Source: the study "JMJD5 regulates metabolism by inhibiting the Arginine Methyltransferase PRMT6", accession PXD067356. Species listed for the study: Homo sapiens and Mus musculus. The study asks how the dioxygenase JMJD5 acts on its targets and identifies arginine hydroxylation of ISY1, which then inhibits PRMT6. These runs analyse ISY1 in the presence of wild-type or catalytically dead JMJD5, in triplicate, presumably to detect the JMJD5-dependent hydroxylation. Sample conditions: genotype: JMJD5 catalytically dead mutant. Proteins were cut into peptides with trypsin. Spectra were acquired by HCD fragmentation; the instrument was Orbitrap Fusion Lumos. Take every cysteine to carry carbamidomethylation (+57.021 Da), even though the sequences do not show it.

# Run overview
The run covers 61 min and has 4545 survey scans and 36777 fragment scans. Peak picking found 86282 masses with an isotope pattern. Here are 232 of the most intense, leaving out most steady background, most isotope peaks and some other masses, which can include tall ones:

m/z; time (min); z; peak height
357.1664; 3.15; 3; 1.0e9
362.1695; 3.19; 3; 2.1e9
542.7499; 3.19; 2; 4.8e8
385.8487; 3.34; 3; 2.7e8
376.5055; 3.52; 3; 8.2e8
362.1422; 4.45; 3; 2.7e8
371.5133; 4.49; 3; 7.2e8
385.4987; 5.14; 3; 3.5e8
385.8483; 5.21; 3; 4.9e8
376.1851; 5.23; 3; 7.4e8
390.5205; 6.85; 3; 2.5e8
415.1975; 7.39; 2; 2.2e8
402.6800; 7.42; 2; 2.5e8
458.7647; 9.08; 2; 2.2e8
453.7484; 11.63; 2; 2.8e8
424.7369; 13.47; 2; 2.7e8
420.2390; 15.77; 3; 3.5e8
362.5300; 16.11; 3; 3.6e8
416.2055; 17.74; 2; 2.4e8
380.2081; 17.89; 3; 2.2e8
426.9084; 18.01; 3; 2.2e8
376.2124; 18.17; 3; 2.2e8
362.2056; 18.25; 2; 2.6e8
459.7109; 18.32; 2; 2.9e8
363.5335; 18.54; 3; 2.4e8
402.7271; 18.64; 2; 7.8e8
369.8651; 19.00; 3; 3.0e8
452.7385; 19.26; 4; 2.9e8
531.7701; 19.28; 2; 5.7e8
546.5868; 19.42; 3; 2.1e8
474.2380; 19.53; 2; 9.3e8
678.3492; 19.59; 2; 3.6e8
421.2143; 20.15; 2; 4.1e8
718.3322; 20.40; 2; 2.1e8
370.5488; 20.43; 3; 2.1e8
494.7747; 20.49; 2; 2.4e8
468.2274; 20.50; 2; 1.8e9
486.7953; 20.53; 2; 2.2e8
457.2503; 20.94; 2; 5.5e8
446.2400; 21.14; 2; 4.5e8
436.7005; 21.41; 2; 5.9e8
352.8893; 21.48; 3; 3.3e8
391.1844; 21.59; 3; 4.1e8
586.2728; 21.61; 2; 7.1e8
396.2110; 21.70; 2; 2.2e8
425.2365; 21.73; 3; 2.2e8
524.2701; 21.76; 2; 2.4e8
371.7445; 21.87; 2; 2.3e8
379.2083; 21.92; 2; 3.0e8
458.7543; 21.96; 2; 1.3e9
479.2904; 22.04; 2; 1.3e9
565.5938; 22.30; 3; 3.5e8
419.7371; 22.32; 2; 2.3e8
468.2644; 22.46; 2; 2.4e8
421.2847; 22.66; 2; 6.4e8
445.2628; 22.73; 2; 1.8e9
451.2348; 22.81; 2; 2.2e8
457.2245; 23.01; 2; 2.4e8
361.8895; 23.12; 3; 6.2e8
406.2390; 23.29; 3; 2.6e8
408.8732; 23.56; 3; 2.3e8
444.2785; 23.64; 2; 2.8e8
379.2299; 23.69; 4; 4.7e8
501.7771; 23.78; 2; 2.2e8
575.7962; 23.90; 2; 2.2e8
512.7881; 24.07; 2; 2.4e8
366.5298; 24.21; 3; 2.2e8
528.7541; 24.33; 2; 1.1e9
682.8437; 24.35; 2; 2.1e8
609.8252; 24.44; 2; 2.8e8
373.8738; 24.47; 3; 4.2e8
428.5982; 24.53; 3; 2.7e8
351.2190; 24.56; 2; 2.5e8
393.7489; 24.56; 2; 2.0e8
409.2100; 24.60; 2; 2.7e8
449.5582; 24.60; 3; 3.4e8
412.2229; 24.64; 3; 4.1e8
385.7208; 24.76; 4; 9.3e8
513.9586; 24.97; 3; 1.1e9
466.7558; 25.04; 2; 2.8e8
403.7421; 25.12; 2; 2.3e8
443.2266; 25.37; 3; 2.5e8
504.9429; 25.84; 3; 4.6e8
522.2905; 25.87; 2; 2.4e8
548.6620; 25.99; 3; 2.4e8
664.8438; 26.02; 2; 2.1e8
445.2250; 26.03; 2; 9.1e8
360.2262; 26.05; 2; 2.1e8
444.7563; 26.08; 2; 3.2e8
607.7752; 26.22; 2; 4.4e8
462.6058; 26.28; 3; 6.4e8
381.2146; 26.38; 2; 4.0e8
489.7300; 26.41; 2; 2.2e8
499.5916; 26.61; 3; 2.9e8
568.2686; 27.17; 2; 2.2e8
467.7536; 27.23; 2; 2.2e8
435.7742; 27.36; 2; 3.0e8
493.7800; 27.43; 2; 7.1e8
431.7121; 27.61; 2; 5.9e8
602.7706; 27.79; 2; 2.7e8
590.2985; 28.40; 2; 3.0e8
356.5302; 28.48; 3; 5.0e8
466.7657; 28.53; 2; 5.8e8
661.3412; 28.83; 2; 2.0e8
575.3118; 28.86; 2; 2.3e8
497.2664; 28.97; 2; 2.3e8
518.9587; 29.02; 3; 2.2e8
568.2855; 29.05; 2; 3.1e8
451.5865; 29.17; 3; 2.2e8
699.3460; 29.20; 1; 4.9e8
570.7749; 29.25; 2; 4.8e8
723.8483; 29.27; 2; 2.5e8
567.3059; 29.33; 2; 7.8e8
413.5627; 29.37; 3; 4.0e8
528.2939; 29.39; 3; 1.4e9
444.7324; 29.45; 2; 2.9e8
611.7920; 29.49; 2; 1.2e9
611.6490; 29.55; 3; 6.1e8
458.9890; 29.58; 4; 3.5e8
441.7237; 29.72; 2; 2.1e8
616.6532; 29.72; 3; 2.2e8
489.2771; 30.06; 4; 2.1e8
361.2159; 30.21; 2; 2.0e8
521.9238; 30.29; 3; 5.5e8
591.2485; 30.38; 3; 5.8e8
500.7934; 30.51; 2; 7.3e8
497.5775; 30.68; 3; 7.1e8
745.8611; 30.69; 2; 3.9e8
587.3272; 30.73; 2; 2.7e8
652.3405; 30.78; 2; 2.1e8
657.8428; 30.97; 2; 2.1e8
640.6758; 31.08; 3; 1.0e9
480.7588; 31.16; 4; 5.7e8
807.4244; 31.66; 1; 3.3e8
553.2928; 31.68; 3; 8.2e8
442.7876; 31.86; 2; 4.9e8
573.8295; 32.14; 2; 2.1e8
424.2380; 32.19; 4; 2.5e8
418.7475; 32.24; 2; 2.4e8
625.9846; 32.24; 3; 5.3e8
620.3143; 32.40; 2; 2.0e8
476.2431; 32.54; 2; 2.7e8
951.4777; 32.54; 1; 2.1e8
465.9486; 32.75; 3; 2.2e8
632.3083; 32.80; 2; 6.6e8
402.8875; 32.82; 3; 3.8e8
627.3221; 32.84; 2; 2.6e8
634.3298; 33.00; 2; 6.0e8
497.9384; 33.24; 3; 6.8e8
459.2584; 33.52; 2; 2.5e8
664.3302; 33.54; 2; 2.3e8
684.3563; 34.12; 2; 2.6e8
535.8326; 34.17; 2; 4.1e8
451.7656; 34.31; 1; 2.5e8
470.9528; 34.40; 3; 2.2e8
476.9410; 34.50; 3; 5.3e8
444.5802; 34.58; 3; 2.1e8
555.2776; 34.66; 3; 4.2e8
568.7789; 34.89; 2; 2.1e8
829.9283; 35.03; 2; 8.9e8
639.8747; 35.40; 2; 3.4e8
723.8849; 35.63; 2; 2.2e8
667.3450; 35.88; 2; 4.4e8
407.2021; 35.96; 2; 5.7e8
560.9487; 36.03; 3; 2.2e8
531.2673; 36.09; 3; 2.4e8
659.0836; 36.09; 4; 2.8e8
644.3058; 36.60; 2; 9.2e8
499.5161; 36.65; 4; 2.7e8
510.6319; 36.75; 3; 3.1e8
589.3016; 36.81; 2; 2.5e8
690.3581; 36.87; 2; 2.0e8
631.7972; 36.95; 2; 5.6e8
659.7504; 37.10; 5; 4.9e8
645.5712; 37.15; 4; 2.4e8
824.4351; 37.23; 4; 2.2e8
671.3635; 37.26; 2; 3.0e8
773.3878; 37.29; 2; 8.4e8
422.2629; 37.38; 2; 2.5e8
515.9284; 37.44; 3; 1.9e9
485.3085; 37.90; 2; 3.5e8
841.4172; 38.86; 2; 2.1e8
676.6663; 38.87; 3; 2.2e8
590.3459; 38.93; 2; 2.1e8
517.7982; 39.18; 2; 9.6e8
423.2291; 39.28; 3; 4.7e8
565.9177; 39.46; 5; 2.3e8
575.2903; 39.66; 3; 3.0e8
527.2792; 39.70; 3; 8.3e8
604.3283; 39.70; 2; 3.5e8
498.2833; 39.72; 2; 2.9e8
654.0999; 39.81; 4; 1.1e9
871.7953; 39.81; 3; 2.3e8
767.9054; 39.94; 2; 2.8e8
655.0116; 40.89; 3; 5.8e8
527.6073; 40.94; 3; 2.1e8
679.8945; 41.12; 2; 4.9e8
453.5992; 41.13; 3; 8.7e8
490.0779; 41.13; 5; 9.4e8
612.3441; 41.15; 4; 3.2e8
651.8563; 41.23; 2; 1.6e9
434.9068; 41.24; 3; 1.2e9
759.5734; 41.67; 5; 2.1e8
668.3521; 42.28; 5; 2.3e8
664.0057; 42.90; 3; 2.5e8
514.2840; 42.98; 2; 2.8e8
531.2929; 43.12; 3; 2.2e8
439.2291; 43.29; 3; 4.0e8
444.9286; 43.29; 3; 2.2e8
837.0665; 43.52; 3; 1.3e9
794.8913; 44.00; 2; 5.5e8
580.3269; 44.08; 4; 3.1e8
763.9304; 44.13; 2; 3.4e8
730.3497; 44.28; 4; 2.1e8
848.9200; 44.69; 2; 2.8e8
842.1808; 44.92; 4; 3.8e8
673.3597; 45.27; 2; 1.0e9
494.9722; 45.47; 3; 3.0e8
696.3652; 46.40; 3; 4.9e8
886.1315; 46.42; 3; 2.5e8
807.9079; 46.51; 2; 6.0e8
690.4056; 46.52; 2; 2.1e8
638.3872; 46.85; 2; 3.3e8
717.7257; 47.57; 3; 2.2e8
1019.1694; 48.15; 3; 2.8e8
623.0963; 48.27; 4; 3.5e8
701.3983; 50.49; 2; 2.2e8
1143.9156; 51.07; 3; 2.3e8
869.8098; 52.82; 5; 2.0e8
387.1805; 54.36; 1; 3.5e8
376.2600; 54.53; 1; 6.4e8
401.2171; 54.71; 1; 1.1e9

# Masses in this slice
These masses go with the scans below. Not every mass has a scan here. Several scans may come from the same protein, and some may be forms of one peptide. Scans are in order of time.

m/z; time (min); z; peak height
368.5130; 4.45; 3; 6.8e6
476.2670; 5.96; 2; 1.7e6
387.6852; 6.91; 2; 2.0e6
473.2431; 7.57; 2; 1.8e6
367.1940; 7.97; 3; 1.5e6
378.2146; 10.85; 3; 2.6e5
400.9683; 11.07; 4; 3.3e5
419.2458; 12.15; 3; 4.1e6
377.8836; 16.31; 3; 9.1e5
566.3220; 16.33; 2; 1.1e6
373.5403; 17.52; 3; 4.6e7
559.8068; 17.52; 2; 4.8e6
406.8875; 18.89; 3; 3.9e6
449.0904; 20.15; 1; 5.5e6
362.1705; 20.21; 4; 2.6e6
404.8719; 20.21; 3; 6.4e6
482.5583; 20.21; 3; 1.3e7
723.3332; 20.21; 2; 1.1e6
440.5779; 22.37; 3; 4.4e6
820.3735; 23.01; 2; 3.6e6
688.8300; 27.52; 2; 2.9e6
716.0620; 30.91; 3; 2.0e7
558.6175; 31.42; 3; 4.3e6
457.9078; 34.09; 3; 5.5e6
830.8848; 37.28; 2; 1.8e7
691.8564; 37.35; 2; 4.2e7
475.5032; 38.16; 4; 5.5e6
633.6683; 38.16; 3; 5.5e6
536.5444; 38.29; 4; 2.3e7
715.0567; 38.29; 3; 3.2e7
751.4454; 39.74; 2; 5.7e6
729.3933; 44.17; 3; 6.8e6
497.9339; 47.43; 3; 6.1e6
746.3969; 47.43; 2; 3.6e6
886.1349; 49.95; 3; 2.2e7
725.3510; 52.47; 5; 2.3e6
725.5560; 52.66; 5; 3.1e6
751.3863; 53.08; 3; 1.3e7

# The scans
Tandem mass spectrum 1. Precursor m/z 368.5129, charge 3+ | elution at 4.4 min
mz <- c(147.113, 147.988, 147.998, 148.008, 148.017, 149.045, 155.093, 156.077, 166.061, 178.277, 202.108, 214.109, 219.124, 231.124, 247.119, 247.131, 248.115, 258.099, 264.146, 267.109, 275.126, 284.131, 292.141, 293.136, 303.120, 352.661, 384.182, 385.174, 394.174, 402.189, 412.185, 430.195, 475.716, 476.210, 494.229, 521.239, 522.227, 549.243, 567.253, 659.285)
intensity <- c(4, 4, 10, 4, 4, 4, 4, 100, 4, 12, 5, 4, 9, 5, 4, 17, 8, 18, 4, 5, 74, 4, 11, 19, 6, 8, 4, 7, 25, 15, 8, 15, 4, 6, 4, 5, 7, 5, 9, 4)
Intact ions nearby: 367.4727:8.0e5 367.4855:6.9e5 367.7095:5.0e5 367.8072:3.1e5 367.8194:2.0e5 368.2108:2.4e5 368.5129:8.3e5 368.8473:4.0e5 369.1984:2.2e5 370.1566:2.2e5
Peak assignments: no assignments
Top hit: not identified

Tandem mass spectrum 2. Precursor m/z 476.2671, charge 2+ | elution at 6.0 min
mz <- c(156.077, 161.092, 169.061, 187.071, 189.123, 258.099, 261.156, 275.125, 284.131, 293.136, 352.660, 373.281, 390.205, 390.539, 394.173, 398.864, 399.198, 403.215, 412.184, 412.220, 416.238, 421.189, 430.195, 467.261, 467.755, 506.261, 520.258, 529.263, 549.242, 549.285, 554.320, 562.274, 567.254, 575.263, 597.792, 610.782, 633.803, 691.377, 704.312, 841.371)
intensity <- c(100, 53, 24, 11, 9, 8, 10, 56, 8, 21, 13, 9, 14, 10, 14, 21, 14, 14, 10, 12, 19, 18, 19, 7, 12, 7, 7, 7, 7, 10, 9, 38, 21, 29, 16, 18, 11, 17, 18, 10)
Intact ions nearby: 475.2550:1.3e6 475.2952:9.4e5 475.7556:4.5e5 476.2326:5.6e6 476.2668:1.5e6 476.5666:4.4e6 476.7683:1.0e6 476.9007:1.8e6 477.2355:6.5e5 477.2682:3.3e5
Peak assignments: b2 +LF 261.16, b4 +RH 554.32, b5 +H 691.38, b6(2+) +N 403.22, precursor-H2O(2+) 467.26, precursor-NH3(2+) 467.76
Top hit: LFRHHNK, probable
Protein: Dedicator of cytokinesis protein 7 (DOCK7, Q96N67) (or a close relative)

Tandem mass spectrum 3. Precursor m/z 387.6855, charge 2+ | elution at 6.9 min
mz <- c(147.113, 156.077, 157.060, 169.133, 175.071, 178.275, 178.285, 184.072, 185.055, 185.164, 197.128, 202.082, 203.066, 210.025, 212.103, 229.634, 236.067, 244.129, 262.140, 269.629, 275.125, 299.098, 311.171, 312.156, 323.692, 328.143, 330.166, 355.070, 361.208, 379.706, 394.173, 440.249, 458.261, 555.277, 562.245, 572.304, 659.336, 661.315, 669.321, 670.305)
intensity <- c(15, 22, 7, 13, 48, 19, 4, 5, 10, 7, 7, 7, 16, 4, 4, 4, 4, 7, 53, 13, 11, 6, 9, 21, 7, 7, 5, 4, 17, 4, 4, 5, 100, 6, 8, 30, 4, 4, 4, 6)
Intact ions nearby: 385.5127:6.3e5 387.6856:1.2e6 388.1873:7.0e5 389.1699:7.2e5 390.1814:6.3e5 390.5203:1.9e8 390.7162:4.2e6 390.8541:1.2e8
Peak assignments: y1 +K 147.11, y2 +D 262.14, y3 +V 361.21, y4 +P 458.26, y4(2+) 229.63, y5 +N 572.30, y6 +S 659.34, b2 +DS 203.07, y2-H2O 244.13, y4-H2O 440.25, y5-NH3 555.28, b2-H2O 185.06, b3-H2O 299.10, a2 175.07, internal PV-CO 169.13, internal SN-H2O 184.07, internal PV 197.13, internal SN 202.08, internal NP 212.10, internal NPV 311.17, internal PVD 312.16
Top hit: DSNPVDK, confident
Protein: Dedicator of cytokinesis protein 7 (DOCK7, Q96N67) (or a close relative)

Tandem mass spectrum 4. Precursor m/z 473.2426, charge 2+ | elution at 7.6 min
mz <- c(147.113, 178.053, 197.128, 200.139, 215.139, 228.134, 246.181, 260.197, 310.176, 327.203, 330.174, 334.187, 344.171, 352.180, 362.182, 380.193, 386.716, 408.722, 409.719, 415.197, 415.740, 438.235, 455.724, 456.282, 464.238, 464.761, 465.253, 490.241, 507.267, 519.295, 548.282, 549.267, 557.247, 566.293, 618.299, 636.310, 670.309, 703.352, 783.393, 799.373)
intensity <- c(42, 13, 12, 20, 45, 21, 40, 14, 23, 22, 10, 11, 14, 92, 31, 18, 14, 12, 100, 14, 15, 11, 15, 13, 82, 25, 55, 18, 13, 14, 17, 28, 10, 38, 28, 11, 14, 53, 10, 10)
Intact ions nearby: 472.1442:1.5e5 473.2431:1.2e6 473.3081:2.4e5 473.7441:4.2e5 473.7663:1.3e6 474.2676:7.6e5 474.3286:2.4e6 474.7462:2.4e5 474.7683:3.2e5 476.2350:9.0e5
Peak assignments: y1 +K 147.11, y2 +Y 310.18, y3 +Q 438.24, y4 +Q 566.29, y5 +H 703.35, y5(2+) 352.18, y6(2+) +L 408.72, b3 +ELH 380.19, b5 +QQ 636.31, b6 +Y 799.37, y4-H2O 548.28, y4-NH3 549.27, b3-H2O 362.18, b4-H2O 490.24, b5-H2O 618.30, a2 215.14, precursor-H2O(2+) 464.24, internal LHQQ 507.27, internal HQQY 557.25
Top hit: ELHQQYK, confident
Protein: Lysine-specific histone demethylase 1A (KDM1A, O60341)

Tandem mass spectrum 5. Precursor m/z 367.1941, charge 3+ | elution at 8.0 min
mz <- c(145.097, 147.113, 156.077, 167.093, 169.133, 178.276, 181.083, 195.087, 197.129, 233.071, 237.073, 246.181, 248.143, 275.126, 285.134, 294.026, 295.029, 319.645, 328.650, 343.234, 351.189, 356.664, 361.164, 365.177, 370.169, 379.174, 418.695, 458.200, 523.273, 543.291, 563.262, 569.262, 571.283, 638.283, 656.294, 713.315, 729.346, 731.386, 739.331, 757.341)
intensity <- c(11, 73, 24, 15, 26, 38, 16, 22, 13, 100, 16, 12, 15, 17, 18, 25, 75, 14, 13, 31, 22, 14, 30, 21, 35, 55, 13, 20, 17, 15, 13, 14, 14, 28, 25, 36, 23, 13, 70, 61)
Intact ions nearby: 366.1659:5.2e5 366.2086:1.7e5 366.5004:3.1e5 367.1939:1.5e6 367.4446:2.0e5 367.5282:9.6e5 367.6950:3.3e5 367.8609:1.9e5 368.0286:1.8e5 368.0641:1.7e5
Peak assignments: y1 +K 147.11, y2 +V 246.18, y3 +P 343.23, b2 +GH 195.09, b3 +R 351.19, b5 +MS 569.26, b5(2+) 285.13, b6 +S 656.29, b6(2+) 328.65, b7 +T 757.34, b7(2+) 379.17, b6-H2O 638.28, b6-H2O(2+) 319.65, b7-H2O 739.33, b7-H2O(2+) 370.17, b8-H2O(2+) 418.70, a2 167.09, a7 729.35, internal PV-CO 169.13, internal PV 197.13
Top hit: GHRMSSTPVK, confident
Protein: Centrosomal P4.1-associated protein (CPAP, Q9HC77)

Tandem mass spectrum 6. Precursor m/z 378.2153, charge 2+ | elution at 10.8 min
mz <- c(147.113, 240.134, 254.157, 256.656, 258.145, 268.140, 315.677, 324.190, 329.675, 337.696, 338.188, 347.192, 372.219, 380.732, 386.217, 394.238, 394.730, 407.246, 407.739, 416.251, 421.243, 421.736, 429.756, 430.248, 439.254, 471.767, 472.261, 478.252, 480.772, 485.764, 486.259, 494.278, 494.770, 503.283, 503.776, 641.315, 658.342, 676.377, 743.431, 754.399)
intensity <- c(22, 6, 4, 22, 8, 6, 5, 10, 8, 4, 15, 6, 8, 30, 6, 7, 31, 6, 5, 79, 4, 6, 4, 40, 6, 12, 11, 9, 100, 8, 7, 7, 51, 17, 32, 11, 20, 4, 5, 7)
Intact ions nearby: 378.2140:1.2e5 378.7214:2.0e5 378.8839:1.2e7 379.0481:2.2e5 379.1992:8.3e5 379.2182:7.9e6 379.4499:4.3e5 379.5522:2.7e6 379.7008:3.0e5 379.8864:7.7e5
Peak assignments: no assignments
Top hit: unidentified

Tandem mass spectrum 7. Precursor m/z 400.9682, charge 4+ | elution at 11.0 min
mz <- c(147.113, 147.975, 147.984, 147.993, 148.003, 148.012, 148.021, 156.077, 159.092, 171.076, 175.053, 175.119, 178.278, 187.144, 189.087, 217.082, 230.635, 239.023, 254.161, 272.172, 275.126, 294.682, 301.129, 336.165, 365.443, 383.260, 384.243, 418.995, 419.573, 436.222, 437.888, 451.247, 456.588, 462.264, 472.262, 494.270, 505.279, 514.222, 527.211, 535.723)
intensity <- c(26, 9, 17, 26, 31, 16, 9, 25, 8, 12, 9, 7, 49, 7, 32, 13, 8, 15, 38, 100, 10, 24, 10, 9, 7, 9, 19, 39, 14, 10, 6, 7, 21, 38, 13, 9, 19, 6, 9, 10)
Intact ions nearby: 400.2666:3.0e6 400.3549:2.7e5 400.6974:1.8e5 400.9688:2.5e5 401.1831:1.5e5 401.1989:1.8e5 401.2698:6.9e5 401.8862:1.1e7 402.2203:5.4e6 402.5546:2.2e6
Peak assignments: no assignments
Top hit: unassigned

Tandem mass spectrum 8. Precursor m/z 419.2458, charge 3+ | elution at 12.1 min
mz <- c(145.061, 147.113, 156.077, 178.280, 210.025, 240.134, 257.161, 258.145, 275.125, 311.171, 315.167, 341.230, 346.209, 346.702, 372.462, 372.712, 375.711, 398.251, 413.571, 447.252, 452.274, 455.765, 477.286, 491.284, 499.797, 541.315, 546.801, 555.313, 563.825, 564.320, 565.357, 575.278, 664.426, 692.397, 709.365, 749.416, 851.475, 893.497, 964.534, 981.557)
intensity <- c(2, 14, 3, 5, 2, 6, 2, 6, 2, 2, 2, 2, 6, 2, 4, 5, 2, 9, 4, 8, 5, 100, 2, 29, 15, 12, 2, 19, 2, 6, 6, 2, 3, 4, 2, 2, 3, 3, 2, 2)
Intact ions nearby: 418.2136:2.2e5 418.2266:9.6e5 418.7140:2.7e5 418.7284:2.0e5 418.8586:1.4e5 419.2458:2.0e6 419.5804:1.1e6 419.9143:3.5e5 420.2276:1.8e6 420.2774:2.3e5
Peak assignments: y1 +K 147.11, y3 +AQ 346.21, y5 +ND 575.28, b6(2+) 341.23, b7(2+) +N 398.25, b8(2+) +D 455.77, b9 +A 981.56, b9(2+) 491.28, b10(2+) +Q 555.31, y2-H2O 257.16, y2-NH3 258.15, b4-NH3 452.27, b5-NH3 565.36, b6-NH3 664.43, b8-NH3 893.50, b8-NH3(2+) 447.25, b9-NH3 964.53, b10-NH3(2+) 546.80, precursor-NH3(3+) 413.57
Top hit: RGRVLVNDAQK, confident
Protein: Transcription intermediary factor 1-beta (TRIM28, Q13263)

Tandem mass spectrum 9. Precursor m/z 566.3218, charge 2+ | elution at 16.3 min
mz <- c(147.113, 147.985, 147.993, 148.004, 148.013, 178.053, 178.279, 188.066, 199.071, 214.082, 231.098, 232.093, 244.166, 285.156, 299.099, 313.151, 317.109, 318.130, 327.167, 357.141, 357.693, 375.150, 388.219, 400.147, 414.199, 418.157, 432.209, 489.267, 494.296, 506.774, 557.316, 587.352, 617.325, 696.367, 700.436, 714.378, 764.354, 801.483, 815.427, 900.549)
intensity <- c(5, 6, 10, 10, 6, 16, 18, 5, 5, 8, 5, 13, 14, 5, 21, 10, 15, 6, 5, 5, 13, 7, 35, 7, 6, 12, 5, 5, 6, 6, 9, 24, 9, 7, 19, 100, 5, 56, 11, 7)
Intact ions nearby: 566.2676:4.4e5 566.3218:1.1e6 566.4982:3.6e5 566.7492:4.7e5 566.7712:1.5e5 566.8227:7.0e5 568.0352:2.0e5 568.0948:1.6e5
Peak assignments: y1 +K 147.11, y2 +P 244.17, y5 +SQK 587.35, y6 +L 700.44, y7 +T 801.48, y8 +V 900.55, y9(2+) +S 494.30, b3 +SGS 232.09, b5 +VT 432.21, b3-H2O 214.08, b4-H2O 313.15, b5-H2O 414.20, precursor-H2O(2+) 557.32
Top hit: SGSVTLSQKPK, confident
Protein: Centrosomal P4.1-associated protein (CPAP, Q9HC77)

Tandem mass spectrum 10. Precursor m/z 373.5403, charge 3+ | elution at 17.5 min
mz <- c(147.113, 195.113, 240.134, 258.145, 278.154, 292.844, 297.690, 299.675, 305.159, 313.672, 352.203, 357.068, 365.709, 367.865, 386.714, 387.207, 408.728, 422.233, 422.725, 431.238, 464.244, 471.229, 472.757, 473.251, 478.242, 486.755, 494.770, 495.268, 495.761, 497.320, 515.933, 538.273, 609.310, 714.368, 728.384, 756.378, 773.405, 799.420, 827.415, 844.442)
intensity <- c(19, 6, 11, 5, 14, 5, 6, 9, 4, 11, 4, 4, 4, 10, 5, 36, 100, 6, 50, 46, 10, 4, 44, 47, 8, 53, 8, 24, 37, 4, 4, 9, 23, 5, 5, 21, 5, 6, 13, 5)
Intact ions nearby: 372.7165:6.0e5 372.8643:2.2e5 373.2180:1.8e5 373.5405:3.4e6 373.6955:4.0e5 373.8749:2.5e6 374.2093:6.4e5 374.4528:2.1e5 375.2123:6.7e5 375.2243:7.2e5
Peak assignments: y1 +K 147.11, y7(3+) 292.84, b4(2+) 278.15, b5(2+) +A 313.67, b6 +F 773.41, b6(2+) 387.21, b7 +A 844.44, b7(2+) 422.73, b8(2+) +Q 486.76, y2-NH3 258.15, y8-NH3(2+) 494.77, b4-NH3 538.27, b5-NH3 609.31, b5-NH3(2+) 305.16, b6-NH3 756.38, b7-NH3 827.42, b8-NH3(2+) 478.24, precursor-NH3(3+) 367.87
Top hit: (ac)-AERRAFAQK, confident
Protein: Dedicator of cytokinesis protein 7 (DOCK7, Q96N67)

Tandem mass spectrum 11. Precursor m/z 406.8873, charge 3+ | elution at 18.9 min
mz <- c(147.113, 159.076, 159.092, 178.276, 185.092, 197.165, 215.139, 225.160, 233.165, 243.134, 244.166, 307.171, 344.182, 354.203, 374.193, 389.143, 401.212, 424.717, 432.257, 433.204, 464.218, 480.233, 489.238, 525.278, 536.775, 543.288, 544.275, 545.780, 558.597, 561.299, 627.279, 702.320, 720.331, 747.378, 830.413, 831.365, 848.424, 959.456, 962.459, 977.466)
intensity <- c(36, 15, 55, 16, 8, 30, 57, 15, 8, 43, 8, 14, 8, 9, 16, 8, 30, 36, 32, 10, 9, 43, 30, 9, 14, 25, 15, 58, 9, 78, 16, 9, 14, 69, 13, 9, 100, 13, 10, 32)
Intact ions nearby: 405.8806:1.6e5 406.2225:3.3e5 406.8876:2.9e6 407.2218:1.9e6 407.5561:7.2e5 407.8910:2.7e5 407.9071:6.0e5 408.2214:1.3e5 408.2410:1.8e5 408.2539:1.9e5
Peak assignments: y1 +K 147.11, y3 +RE 432.26, y4 +E 561.30, y5 +W 747.38, y5(2+) 374.19, y6 +T 848.42, y6(2+) 424.72, y7 +E 977.47, y7(2+) 489.24, y8(2+) +L 545.78, b8(2+) 536.78, y4-H2O 543.29, y4-NH3 544.28, y6-H2O 830.41, y7-H2O 959.46, y7-H2O(2+) 480.23, b2-NH3 225.16, b3-NH3 354.20, precursor-NH3(3+) 401.21, internal LE-CO 215.14, internal LE 243.13, internal LET 344.18, W immonium 159.09
Top hit: KLETWEREK, confident
Protein: Centrosomal P4.1-associated protein (CPAP, Q9HC77)

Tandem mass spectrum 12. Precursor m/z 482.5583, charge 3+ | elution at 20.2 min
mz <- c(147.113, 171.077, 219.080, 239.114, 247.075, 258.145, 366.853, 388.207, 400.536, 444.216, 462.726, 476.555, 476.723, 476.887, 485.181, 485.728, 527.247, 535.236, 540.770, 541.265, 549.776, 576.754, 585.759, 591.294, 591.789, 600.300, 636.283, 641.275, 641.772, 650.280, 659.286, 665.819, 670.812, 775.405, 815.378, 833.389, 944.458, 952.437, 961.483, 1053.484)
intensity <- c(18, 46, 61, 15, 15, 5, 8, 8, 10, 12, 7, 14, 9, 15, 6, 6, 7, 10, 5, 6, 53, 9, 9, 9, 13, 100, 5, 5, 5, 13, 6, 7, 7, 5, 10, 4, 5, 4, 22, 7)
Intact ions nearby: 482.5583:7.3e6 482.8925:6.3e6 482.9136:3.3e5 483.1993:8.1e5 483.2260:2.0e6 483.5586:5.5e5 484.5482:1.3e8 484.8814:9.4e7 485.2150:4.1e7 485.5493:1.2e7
Peak assignments: y1 +K 147.11, y6 775.41, y6(2+) 388.21, y7 +W 961.48, y8(2+) +H 549.78, y8(3+) 366.85, y9(2+) +T 600.30, y9(3+) 400.54, y10(2+) +M 665.82, y10(3+) 444.22, b2 +DM 247.08, b4 +TH 485.18, b8(2+) 535.24, b9(2+) +T 585.76, b10(2+) +E 650.28, y2-H2O 258.15, y7-NH3 944.46, y8-H2O(2+) 540.77, y8-NH3(2+) 541.27, y9-H2O(2+) 591.29, y9-NH3(2+) 591.79, b9-H2O(2+) 576.75, b10-H2O(2+) 641.28, b10-NH3(2+) 641.77, a2 219.08, precursor-H2O(3+) 476.56, precursor-NH3(3+) 476.89, internal TH 239.11
Top hit: DMTHWRQNTEK, confident
Protein: Dedicator of cytokinesis protein 7 (DOCK7, Q96N67)

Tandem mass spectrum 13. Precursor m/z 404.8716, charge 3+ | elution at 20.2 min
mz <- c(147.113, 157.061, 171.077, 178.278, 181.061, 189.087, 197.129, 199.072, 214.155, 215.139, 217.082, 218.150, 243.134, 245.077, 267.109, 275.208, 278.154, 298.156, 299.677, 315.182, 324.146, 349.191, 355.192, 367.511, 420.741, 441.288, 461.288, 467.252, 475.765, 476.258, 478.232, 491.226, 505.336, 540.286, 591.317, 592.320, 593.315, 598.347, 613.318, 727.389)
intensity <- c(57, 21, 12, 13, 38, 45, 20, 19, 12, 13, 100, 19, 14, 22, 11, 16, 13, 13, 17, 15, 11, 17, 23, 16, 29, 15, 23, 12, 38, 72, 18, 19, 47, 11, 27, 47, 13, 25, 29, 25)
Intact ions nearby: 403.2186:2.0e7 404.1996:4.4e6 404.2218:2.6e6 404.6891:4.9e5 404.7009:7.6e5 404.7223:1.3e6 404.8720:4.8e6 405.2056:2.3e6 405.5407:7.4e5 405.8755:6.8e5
Peak assignments: y1 +K 147.11, y2 +K 275.21, y3 +W 461.29, y4 +H 598.35, y4(2+) 299.68, y5 +E 727.39, y6(2+) +I 420.74, b2 +DE 245.08, y5-H2O(2+) 355.19, y7-H2O(2+) 475.77, y7-NH3(2+) 476.26, y8-H2O(2+) 540.29, a2 217.08, internal IE-CO 215.14, internal IE 243.13, internal EH 267.11, internal WK 315.18, internal HW 324.15
Top hit: DEQIEHWKK, confident
Protein: Lysine-specific histone demethylase 1A (KDM1A, O60341)

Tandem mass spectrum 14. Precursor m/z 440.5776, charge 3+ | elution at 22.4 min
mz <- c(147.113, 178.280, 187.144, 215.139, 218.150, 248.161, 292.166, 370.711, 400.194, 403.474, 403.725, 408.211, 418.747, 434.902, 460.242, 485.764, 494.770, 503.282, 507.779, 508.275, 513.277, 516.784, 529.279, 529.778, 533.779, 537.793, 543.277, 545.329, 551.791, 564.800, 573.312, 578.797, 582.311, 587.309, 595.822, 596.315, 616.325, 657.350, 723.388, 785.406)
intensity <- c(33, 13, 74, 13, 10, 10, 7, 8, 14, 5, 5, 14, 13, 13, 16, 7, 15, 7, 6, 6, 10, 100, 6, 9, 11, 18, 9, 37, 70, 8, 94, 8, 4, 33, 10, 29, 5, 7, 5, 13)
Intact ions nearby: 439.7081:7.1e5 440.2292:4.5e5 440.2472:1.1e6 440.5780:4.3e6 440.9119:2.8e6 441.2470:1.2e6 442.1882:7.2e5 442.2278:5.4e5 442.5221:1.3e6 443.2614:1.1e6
Peak assignments: y1 +K 147.11, y2 +A 218.15, y11(2+) 582.31, b4 400.19, b5 +L 513.28, b7(2+) +AR 370.71, b9(2+) +FT 494.77, b10(2+) +N 551.79, b11(2+) +A 587.31, b7-NH3 723.39, b9-H2O(2+) 485.76, b10-NH3(2+) 543.28, b11-NH3(2+) 578.80, precursor-NH3(3+) 434.90
Top hit: RGEGLARFTNAK, confident
Protein: Centrosomal P4.1-associated protein (CPAP, Q9HC77)

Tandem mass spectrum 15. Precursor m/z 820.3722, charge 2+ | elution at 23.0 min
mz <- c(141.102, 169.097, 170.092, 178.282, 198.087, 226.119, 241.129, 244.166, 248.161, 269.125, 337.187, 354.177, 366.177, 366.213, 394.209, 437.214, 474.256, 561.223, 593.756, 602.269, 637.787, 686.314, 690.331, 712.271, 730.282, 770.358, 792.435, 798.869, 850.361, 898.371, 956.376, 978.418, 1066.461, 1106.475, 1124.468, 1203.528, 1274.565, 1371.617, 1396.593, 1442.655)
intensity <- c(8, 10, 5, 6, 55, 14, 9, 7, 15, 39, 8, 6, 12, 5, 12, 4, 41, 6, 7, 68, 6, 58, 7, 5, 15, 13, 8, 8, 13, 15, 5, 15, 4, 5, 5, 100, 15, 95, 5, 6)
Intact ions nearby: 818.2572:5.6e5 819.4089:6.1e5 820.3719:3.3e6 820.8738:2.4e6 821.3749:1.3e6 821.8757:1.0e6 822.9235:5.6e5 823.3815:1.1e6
Peak assignments: y2 +TK 248.16, y4 +PE 474.26, y6 +SE 690.33, y7 +C 850.36, y8 +Q 978.42, y9 +Q 1106.48, y10 +P 1203.53, y10(2+) 602.27, y11 +A 1274.57, y11(2+) 637.79, y12 +P 1371.62, y12(2+) 686.31, y13 +A 1442.66, y14(2+) +P 770.36, b2 +(carb)-GP 198.09, b3 +A 269.13, b4 +P 366.18, b5 +A 437.21, y10-NH3(2+) 593.76, a2 170.09, a3 241.13, internal PA-CO 141.10, internal PA 169.10, internal PQ 226.12, internal PAPA 337.19, internal PQQ 354.18, internal PAPQ 394.21, internal PQQCSE 730.28
Top hit: (carb)-GPAPAPQQCSEPETK, probable
Protein: Rab-like protein 6 (RABL6, Q3YEC7)

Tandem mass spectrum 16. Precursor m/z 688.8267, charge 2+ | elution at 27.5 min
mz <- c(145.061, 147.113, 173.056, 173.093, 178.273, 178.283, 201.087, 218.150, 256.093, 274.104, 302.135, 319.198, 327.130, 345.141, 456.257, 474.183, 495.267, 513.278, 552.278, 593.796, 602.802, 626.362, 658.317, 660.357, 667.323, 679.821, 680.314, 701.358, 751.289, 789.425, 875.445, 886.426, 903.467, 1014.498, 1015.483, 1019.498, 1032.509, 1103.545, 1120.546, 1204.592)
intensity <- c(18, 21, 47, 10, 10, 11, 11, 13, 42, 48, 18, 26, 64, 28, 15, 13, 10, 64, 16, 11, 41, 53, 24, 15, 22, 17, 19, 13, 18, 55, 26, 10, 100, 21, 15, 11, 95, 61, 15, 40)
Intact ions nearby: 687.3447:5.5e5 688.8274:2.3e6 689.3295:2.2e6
Peak assignments: y1 +K 147.11, y2 +A 218.15, y3 +T 319.20, y4 +H 456.26, y5 +G 513.28, y6 +L 626.36, y7 +Y 789.43, y8 +N 903.47, y9 +E 1032.51, y10 +A 1103.55, y10(2+) 552.28, y11 +T 1204.59, y11(2+) 602.80, b1 +(carb)-E 173.06, b2 +T 274.10, b3 +A 345.14, b4 +E 474.18, b6 +NY 751.29, y5-H2O 495.27, y9-H2O 1014.50, y9-NH3 1015.48, y11-H2O(2+) 593.80, b2-H2O 256.09, b3-H2O 327.13, a1 145.06, precursor-H2O(2+) 679.82, precursor-NH3(2+) 680.31, internal TA 173.09, internal AE 201.09, internal TAE 302.14
Top hit: (carb)-ETAENYLGHTAK, probable
Protein: Stress-70 protein, mitochondrial (HSPA9, P38646)

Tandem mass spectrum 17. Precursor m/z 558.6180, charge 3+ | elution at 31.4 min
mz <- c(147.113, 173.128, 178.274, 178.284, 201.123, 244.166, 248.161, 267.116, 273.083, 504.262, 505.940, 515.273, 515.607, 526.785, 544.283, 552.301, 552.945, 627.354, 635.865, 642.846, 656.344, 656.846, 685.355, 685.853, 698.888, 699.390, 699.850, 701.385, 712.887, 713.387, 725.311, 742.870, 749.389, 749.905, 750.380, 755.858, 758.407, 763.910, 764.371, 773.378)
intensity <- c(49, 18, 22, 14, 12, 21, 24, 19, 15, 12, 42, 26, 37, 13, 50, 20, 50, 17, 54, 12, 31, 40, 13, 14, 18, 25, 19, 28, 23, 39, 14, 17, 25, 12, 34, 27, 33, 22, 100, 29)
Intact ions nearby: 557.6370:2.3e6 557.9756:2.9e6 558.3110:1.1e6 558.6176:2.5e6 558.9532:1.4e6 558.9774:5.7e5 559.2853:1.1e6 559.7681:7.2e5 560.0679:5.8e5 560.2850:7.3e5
Peak assignments: y1 +K 147.11, y11(2+) 635.87, y12(2+) +M 701.39, y13(2+) +N 758.41, y13(3+) 505.94, b2 +(carb)-DN 273.08, b12(2+) 699.85, b13(2+) +E 764.37, y11-NH3(2+) 627.35, b13-NH3(2+) 755.86, precursor-NH3(3+) 552.95
Top hit: (carb)-DNMALQRVREAAEK, unlikely
Protein: Stress-70 protein, mitochondrial (HSPA9, P38646), if the peptide is right

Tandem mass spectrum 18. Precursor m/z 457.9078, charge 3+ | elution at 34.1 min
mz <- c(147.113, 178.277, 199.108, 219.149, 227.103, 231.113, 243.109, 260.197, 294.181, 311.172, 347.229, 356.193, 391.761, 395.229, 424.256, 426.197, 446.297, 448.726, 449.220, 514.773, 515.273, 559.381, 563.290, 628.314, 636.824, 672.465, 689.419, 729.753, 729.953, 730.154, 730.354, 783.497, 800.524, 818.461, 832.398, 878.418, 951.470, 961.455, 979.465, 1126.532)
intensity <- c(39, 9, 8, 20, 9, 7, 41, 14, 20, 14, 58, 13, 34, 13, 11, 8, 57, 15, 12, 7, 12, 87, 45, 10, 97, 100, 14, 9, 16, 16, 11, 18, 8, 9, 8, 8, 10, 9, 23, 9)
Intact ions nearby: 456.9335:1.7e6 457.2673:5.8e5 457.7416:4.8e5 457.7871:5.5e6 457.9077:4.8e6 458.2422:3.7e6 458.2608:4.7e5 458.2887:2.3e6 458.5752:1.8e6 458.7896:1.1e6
Peak assignments: y1 +K 147.11, y2 +F 294.18, y3 +T 395.23, y9(2+) 563.29, y10(2+) +F 636.82, y10-NH3(2+) 628.31, a2 219.15
Top hit: VFERMNSLTFK, confident
Protein: Dedicator of cytokinesis protein 7 (DOCK7, Q96N67)
Probable co-eluting peptide: GGQLLVSLK, charge 2, m/z 457.79; its peaks: b3 243.11, y2 260.20, y3 347.23, b4 356.19, y4 446.30, y5 559.38, y6 672.47, y7 800.52

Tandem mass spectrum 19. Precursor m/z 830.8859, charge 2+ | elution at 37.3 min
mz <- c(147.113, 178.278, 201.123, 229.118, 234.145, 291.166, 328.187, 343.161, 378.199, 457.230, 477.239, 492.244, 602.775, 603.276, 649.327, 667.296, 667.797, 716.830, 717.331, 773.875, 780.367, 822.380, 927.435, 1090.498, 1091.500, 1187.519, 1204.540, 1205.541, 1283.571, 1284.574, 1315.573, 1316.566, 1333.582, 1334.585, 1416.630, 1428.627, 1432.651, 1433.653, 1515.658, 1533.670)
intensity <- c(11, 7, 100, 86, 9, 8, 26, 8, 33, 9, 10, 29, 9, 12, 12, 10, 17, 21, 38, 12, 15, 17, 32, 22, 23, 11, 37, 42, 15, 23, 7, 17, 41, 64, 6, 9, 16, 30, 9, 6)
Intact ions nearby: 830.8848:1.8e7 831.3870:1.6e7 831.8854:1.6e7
Peak assignments: y1 +K 147.11, y2 +S 234.15, y3 +G 291.17, y4 +S 378.20, y6 +RD 649.33, y7 +M 780.37, y8 +F 927.44, y9 +Y 1090.50, y10 +N 1204.54, y10(2+) 602.78, y11 +E 1333.58, y11(2+) 667.30, y12 +V 1432.65, y12(2+) 716.83, b2 +DI 229.12, b3 +V 328.19, b4 +E 457.23, b10 1283.57, y10-NH3 1187.52, y11-H2O 1315.57, y11-NH3 1316.57, a2 201.12, precursor-NH3(2+) 822.38, internal VEN 343.16, y10(2+)+i 603.28, y11(2+)+i 667.80, y9+i 1091.50, y10+i 1205.54, b10+i 1284.57, y11+i 1334.59
Top hit: DIVENYFMRDSGSK, confident
Protein: Transcription intermediary factor 1-beta (TRIM28, Q13263)

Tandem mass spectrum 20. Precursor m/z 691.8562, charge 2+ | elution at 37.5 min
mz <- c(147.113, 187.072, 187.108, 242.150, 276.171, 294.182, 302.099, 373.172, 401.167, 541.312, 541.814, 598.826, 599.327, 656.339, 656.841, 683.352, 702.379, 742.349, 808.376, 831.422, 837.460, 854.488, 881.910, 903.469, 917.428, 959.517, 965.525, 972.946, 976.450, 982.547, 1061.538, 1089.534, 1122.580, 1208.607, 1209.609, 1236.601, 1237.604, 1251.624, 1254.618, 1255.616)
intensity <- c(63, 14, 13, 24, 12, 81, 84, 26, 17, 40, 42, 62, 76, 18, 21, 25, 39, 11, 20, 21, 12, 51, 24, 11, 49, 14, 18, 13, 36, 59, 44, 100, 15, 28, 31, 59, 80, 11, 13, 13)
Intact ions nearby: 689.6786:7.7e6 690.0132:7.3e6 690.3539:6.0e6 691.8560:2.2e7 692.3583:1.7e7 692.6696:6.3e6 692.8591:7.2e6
Peak assignments: y1 +K 147.11, y2 +F 294.18, y8(2+) 541.31, y9(2+) +D 598.83, b2 +EG 187.07, b3 +D 302.10, b8 976.45, b9 +L 1089.53, b10 +F 1236.60, y2-H2O 276.17, a9 1061.54, a10 1208.61, internal LQ 242.15, y8(2+)+i 541.81, y9(2+)+i 599.33, a10+i 1209.61, b10+i 1237.60
Top hit: EGDNRYLQLFK, likely
Protein: Toll-like receptor 7 (TLR7, Q9NYK1), if the peptide is right

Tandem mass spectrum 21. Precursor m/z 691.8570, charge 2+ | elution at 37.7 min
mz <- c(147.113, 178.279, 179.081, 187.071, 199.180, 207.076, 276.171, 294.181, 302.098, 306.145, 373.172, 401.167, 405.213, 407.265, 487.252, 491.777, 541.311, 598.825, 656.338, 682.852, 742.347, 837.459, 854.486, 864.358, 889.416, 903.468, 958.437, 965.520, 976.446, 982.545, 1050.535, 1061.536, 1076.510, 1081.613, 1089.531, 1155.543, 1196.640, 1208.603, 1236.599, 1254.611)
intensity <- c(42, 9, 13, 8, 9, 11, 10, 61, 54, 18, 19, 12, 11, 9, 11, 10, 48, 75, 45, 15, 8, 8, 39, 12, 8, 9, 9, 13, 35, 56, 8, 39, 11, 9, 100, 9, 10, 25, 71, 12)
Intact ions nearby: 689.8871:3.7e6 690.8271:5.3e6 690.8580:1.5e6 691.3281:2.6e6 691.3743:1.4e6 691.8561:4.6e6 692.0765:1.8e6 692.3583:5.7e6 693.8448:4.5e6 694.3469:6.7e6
Peak assignments: y1 +K 147.11, y2 +F 294.18, y3 +L 407.27, y8 1081.61, y8(2+) 541.31, y9 +D 1196.64, y9(2+) 598.83, b2 +EG 187.07, b3 +D 302.10, b8 976.45, b9 +L 1089.53, b10 +F 1236.60, y2-H2O 276.17, b8-H2O 958.44, a9 1061.54, a10 1208.60, precursor-H2O(2+) 682.85, internal YLQ 405.21
Top hit: EGDNRYLQLFK, likely
Protein: Toll-like receptor 7 (TLR7, Q9NYK1), if the peptide is right

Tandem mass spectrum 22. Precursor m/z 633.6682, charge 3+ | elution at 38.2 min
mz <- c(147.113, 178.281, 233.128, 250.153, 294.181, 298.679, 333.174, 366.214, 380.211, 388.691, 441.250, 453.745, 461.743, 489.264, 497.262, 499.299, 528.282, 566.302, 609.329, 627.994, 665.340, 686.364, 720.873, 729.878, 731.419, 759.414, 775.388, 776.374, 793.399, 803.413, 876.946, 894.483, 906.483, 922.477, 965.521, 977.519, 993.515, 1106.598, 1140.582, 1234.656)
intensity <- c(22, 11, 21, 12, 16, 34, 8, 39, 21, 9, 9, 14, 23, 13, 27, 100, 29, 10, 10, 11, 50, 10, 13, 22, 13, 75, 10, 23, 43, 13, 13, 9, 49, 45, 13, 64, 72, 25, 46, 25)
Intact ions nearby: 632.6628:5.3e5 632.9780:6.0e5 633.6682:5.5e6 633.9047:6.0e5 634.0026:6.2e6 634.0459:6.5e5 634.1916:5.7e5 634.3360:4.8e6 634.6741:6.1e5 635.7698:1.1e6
Peak assignments: y1 +K 147.11, y2 +F 294.18, y3 +F 441.25, y4 +S 528.28, y5 +H 665.34, y5(2+) 333.17, y6 +Q 793.40, y7 +L 906.48, y7(2+) 453.75, y8 +A 977.52, y8(2+) 489.26, y9 +Y 1140.58, b4 499.30, b4(2+) 250.15, b5(2+) +P 298.68, b6 +Y 759.41, b6(2+) 380.21, b7 +Y 922.48, b7(2+) 461.74, b8 +A 993.52, b8(2+) 497.26, b9 +L 1106.60, b10 +Q 1234.66, b11(2+) +H 686.36, b12(2+) +S 729.88, b13(2+) +F 803.41, b14(2+) +F 876.95, y6-H2O 775.39, y6-NH3 776.37, y6-NH3(2+) 388.69, b12-H2O(2+) 720.87, a6 731.42, a7 894.48, a8 965.52, precursor-NH3(3+) 627.99
Top hit: TRIQPYYALQHSFFK, confident
Protein: Dual specificity tyrosine-phosphorylation-regulated kinase 1A (DYRK1A, Q13627)

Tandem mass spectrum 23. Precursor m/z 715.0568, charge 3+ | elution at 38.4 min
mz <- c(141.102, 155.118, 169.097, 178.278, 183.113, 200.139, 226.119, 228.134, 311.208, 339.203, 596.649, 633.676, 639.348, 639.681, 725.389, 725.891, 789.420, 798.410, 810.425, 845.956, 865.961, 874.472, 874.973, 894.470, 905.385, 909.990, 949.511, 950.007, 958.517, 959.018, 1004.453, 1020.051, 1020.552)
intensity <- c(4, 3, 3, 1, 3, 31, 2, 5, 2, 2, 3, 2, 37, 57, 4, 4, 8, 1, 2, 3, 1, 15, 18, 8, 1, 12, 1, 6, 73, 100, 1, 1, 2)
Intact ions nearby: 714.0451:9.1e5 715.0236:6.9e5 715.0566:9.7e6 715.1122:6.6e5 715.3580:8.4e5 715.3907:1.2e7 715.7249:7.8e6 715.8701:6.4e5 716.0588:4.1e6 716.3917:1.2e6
Peak assignments: y3(2+) +FAK 183.11, y12(2+) 725.39, y13(2+) +Q 789.42, y14(2+) +L 845.96, y15(2+) +G 874.47, y16(2+) +A 909.99, y17(2+) +P 958.52, y17(3+) 639.35, b2 +NI 228.13, y15-NH3(2+) 865.96, y17-H2O(2+) 949.51, y17-NH3(2+) 950.01, a2 200.14, internal PAG 226.12, internal IPAG 339.20, y17(3+)+i 639.68, y12(2+)+i 725.89, y15(2+)+i 874.97, y17(2+)+i 959.02
Top hit: NIPAGLQSMNQALQRRFAK, probable
Protein: Rab-like protein 6 (RABL6, Q3YEC7)

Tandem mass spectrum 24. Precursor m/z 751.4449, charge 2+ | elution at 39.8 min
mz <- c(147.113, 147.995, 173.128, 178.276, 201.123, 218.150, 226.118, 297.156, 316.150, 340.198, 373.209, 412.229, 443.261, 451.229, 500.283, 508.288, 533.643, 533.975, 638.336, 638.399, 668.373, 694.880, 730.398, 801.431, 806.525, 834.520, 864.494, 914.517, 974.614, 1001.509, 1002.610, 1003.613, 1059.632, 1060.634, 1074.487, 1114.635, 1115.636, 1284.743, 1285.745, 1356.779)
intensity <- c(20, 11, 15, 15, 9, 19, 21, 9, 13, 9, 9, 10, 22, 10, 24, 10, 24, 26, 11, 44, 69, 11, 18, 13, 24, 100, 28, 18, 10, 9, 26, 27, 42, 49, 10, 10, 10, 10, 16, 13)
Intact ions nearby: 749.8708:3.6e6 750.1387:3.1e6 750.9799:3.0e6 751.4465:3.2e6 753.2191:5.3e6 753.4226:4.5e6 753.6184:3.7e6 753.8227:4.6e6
Peak assignments: y1 +K 147.11, y2 +A 218.15, y4 +PQ 443.26, y5 +G 500.28, y7 +PA 668.37, y9 +PV 864.49, b4 412.23, b6 +LL 638.40, b8 +PV 834.52, b10 +PA 1002.61, b11 +G 1059.63, b13 +PQ 1284.74, y2-NH3 201.12, b5-NH3 508.29, a8 806.53, a10 974.61, internal PQ 226.12, internal PQA 297.16, internal PAGPQ 451.23, b10+i 1003.61, b11+i 1060.63, b13+i 1285.75
Top hit: (ac)-AAARLLPVPAGPQAK, confident
Protein: Isoform 2 of Zinc finger protein 250 (ZNF250, P15622-2)

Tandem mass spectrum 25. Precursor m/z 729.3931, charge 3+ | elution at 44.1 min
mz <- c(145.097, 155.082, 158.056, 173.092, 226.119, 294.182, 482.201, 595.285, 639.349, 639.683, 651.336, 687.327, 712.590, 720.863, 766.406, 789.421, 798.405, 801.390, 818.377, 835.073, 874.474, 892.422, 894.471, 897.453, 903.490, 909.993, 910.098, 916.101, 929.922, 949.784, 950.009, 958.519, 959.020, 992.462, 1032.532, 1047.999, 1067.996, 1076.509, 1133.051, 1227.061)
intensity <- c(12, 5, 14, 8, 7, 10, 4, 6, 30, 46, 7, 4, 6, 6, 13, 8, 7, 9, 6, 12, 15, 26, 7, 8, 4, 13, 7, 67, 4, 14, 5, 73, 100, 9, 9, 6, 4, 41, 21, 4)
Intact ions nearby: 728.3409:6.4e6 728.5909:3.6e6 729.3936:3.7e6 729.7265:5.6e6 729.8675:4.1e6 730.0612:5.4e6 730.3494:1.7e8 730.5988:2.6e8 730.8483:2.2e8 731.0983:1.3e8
Peak assignments: y13(2+) 789.42, y15(2+) +GL 874.47, y16(2+) +A 909.99, y17(2+) +P 958.52, y17(3+) 639.35, b1 +(carb)-N 158.06, y17-NH3(2+) 950.01, y17(3+)+i 639.68, y17(2+)+i 959.02
Top hit: (carb)-NIPAGLQSMNQALQRRFAK, possible
Protein: Rab-like protein 6 (RABL6, Q3YEC7), if the peptide is right

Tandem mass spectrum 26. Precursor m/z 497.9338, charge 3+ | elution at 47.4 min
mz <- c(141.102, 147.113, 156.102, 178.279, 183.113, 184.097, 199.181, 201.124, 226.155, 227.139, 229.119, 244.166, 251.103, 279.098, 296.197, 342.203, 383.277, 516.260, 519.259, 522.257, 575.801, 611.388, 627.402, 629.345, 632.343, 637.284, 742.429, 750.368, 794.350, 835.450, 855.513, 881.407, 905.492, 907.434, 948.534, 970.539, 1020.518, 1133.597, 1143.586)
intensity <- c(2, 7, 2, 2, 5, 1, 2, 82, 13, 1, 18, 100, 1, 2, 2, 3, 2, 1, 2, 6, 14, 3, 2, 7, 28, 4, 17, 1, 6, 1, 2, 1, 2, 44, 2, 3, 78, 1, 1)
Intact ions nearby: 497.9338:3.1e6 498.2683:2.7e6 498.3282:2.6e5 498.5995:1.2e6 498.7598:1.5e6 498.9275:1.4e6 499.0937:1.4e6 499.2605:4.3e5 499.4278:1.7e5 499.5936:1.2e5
Peak assignments: y1 +K 147.11, y2 +P 244.17, y4 +YD 522.26, y5 +D 637.28, y6 +L 750.37, y7 +M 881.41, y8(2+) +R 519.26, y9(2+) +L 575.80, y10(2+) +I 632.34, b2 +DL 229.12, b3 +I 342.20, b5 +LR 611.39, b6 +M 742.43, b7 +L 855.51, b8 +D 970.54, b9 +Y 1133.60, y2-H2O 226.16, y2-NH3 227.14, a2 201.12, internal DY-CO 251.10, internal DY 279.10, internal ILR 383.28, internal RMLD 516.26
Top hit: DLILRMLDYDPK, confident
Protein: Dual specificity tyrosine-phosphorylation-regulated kinase 1A (DYRK1A, Q13627)

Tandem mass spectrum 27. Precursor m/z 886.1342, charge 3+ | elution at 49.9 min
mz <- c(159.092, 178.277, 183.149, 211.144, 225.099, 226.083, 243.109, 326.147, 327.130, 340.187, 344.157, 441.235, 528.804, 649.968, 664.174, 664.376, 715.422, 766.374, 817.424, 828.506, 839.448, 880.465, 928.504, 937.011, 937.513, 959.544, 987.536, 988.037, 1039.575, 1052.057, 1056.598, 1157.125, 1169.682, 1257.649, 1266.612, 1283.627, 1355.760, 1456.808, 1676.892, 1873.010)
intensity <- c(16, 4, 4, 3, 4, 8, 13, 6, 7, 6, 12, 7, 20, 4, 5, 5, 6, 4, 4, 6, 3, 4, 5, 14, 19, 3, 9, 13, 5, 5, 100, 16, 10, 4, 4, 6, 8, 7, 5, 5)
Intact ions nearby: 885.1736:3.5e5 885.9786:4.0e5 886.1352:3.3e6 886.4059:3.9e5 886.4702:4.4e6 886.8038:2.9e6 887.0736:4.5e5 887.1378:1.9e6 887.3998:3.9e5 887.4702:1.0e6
Peak assignments: y6 715.42, y7 +L 828.51, y8 +M 959.54, y9 +P 1056.60, y9(2+) 528.80, y10 +I 1169.68, y11 +W 1355.76, y12 +T 1456.81, y14 +GY 1676.89, y16 +PV 1873.01, y16(2+) 937.01, y17(2+) +T 987.54, y18(2+) +E 1052.06, y20(2+) +PL 1157.13, b2 +QN 243.11, b3 +T 344.16, y9-NH3 1039.58, y16-NH3(2+) 928.50, b2-H2O 225.10, b2-NH3 226.08, b3-H2O 326.15, b3-NH3 327.13, b7-H2O 766.37, b12-H2O 1283.63, precursor-NH3(3+) 880.47, internal PL-CO 183.15, internal PL 211.14, internal PLE 340.19, internal TPLE 441.24, W immonium 159.09, y16(2+)+i 937.51, y17(2+)+i 988.04
Top hit: QNTPLETPVGYTWIPMLQNGRLK, confident
Protein: Dedicator of cytokinesis protein 7 (DOCK7, Q96N67)

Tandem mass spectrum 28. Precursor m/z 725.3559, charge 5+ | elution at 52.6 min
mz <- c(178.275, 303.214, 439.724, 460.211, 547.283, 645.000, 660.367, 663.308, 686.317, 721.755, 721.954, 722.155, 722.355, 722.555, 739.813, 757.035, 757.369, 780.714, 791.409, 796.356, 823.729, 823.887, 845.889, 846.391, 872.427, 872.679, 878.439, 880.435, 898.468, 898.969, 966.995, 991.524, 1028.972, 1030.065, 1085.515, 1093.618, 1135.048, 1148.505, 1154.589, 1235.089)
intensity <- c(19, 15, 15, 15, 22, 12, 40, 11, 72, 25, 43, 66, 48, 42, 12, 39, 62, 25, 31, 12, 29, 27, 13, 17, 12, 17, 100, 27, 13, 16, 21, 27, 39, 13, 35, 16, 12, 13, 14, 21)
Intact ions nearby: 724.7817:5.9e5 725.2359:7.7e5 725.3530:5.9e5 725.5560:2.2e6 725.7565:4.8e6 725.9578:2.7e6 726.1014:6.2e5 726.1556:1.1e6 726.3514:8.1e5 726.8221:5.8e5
Peak assignments: y2 +RK 303.21, y4 +ED 547.28, y5 +L 660.37, y6 +M 791.41, y7 +S 878.44, y7(2+) 439.72, y8 +L 991.52, y9 +Y 1154.59, y16(2+) 898.47, y17(2+) +H 967.00, y17(3+) 645.00, b8(2+) 460.21, b13(2+) 739.81, b14(2+) +L 796.36, b15(2+) +V 845.89, b19(2+) 1028.97, b19(3+) 686.32, b20(2+) +L 1085.52, b21(2+) +V 1135.05, b21(3+) 757.04, b22(3+) +A 780.71, b23(2+) +E 1235.09, b23(3+) 823.73, precursor-H2O(5+) 721.76, precursor-NH3(5+) 721.95, precursor-NH3(5+)+i 722.16, precursor-NH3(5+)+2i 722.36, precursor-NH3(5+)+3i 722.56, b21(3+)+i 757.37, b15(2+)+i 846.39, y16(2+)+i 898.97
Top hit: HSERSNHAEAAQCLVHSAALVAEYLSMLEDRK, confident
Protein: Dedicator of cytokinesis protein 7 (DOCK7, Q96N67)

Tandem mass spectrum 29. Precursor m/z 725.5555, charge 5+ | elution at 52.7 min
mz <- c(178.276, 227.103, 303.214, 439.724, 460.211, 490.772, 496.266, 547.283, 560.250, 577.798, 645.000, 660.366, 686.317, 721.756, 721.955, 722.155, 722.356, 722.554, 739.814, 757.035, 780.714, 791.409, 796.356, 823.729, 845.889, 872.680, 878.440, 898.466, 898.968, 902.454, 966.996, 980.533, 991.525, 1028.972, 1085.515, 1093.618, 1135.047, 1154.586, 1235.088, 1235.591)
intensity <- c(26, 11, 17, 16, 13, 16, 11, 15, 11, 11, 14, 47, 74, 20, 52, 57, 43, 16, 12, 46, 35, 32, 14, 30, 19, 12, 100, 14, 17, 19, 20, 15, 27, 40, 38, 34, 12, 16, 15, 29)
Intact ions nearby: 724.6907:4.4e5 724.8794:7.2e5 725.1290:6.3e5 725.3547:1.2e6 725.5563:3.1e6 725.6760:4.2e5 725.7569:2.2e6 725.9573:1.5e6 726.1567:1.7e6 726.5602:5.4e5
Peak assignments: y2 +RK 303.21, y4 +ED 547.28, y5 +L 660.37, y6 +M 791.41, y7 +S 878.44, y7(2+) 439.72, y8 +L 991.53, y8(2+) 496.27, y9 +Y 1154.59, y9(2+) 577.80, y16(2+) 898.47, y17(2+) +H 967.00, y17(3+) 645.00, b8(2+) 460.21, b10(2+) +EA 560.25, b13(2+) +AQC 739.81, b14(2+) +L 796.36, b15(2+) +V 845.89, b19(2+) 1028.97, b19(3+) 686.32, b20(2+) +L 1085.52, b21(2+) +V 1135.05, b21(3+) 757.04, b22(3+) +A 780.71, b23(2+) +E 1235.09, b23(3+) 823.73, precursor-H2O(5+) 721.76, precursor-NH3(5+) 721.96, precursor-NH3(5+)+i 722.16, precursor-NH3(5+)+2i 722.36, precursor-NH3(5+)+3i 722.55, y16(2+)+i 898.97, b23(2+)+i 1235.59
Top hit: HSERSNHAEAAQCLVHSAALVAEYLSMLEDRK as its M+1 isotope, confident
Protein: Dedicator of cytokinesis protein 7 (DOCK7, Q96N67)

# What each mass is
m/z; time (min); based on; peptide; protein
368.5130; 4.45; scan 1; no label; -
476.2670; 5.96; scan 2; LFRHHNK; DOCK7 (or a close relative)
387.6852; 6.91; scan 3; DSNPVDK; DOCK7 (or a close relative)
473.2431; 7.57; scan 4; ELHQQYK; KDM1A
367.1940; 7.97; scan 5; GHRMSSTPVK; CPAP
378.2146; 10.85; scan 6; no label; -
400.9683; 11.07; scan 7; no label; -
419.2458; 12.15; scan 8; RGRVLVNDAQK; TRIM28
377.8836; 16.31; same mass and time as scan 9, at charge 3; SGSVTLSQKPK; CPAP
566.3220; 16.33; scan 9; SGSVTLSQKPK; CPAP
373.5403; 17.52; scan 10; (ac)-AERRAFAQK; DOCK7
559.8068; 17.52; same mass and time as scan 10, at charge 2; (ac)-AERRAFAQK; DOCK7
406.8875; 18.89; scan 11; KLETWEREK; CPAP
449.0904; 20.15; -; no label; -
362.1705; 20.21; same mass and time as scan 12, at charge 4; DMTHWRQNTEK; DOCK7
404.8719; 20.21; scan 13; DEQIEHWKK; KDM1A
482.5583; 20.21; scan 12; DMTHWRQNTEK; DOCK7
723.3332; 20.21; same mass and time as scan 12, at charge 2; DMTHWRQNTEK; DOCK7
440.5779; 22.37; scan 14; RGEGLARFTNAK; CPAP
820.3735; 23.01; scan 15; (carb)-GPAPAPQQCSEPETK; RABL6
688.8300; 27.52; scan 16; (carb)-ETAENYLGHTAK; HSPA9
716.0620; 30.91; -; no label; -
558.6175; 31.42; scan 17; (carb)-DNMALQRVREAAEK (only a guess); HSPA9, if the peptide is right
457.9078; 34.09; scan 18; VFERMNSLTFK; DOCK7
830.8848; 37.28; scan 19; DIVENYFMRDSGSK; TRIM28
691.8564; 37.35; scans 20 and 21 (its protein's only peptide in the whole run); EGDNRYLQLFK (uncertain); TLR7, if the peptide is right (rests on one peptide)
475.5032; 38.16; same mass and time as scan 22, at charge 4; TRIQPYYALQHSFFK; DYRK1A
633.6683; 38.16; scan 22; TRIQPYYALQHSFFK; DYRK1A
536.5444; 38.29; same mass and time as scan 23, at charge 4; NIPAGLQSMNQALQRRFAK; RABL6
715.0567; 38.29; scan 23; NIPAGLQSMNQALQRRFAK; RABL6
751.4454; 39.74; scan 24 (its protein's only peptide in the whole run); (ac)-AAARLLPVPAGPQAK; ZNF250 (rests on one peptide)
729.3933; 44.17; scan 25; (carb)-NIPAGLQSMNQALQRRFAK (only a guess); RABL6, if the peptide is right
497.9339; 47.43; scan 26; DLILRMLDYDPK; DYRK1A
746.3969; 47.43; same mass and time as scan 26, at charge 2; DLILRMLDYDPK; DYRK1A
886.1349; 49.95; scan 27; QNTPLETPVGYTWIPMLQNGRLK; DOCK7
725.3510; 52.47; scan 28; HSERSNHAEAAQCLVHSAALVAEYLSMLEDRK; DOCK7
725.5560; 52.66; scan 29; HSERSNHAEAAQCLVHSAALVAEYLSMLEDRK as its M+1 isotope; DOCK7
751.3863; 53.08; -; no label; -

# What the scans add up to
- Scans 2, 3, 10, 12, 18, 27, 28 and 29: 7 peptides of Dedicator of cytokinesis protein 7 (DOCK7, Q96N67). These scans cover residues 2-10, 659-681, 1377-1387, 1447-1457, 1698-1729, 1895-1901 and 2054-2060 of its 2140 residues. 2 of the peptides could also come from a close relative.
- Scans 4 and 13: 2 peptides of Lysine-specific histone demethylase 1A (KDM1A, O60341). These scans cover residues 425-433 and 457-463 of its 852 residues.
- Scans 5, 9, 11 and 14: 4 peptides of Centrosomal P4.1-associated protein (CPAP, Q9HC77). These scans cover residues 378-389, 448-458, 560-568 and 610-619 of its 1338 residues.
- Scans 8 and 19: 2 peptides of Transcription intermediary factor 1-beta (TRIM28, Q13263). These scans cover residues 128-141 and 309-319 of its 835 residues.
- Scans 15 and 23: 2 peptides of Rab-like protein 6 (RABL6, Q3YEC7). These scans cover residues 20-38 and 483-497 of its 729 residues. Scan 25 may belong here too.
- Scans 22 and 26: 2 peptides of Dual specificity tyrosine-phosphorylation-regulated kinase 1A (DYRK1A, Q13627). These scans cover residues 454-480 of its 763 residues.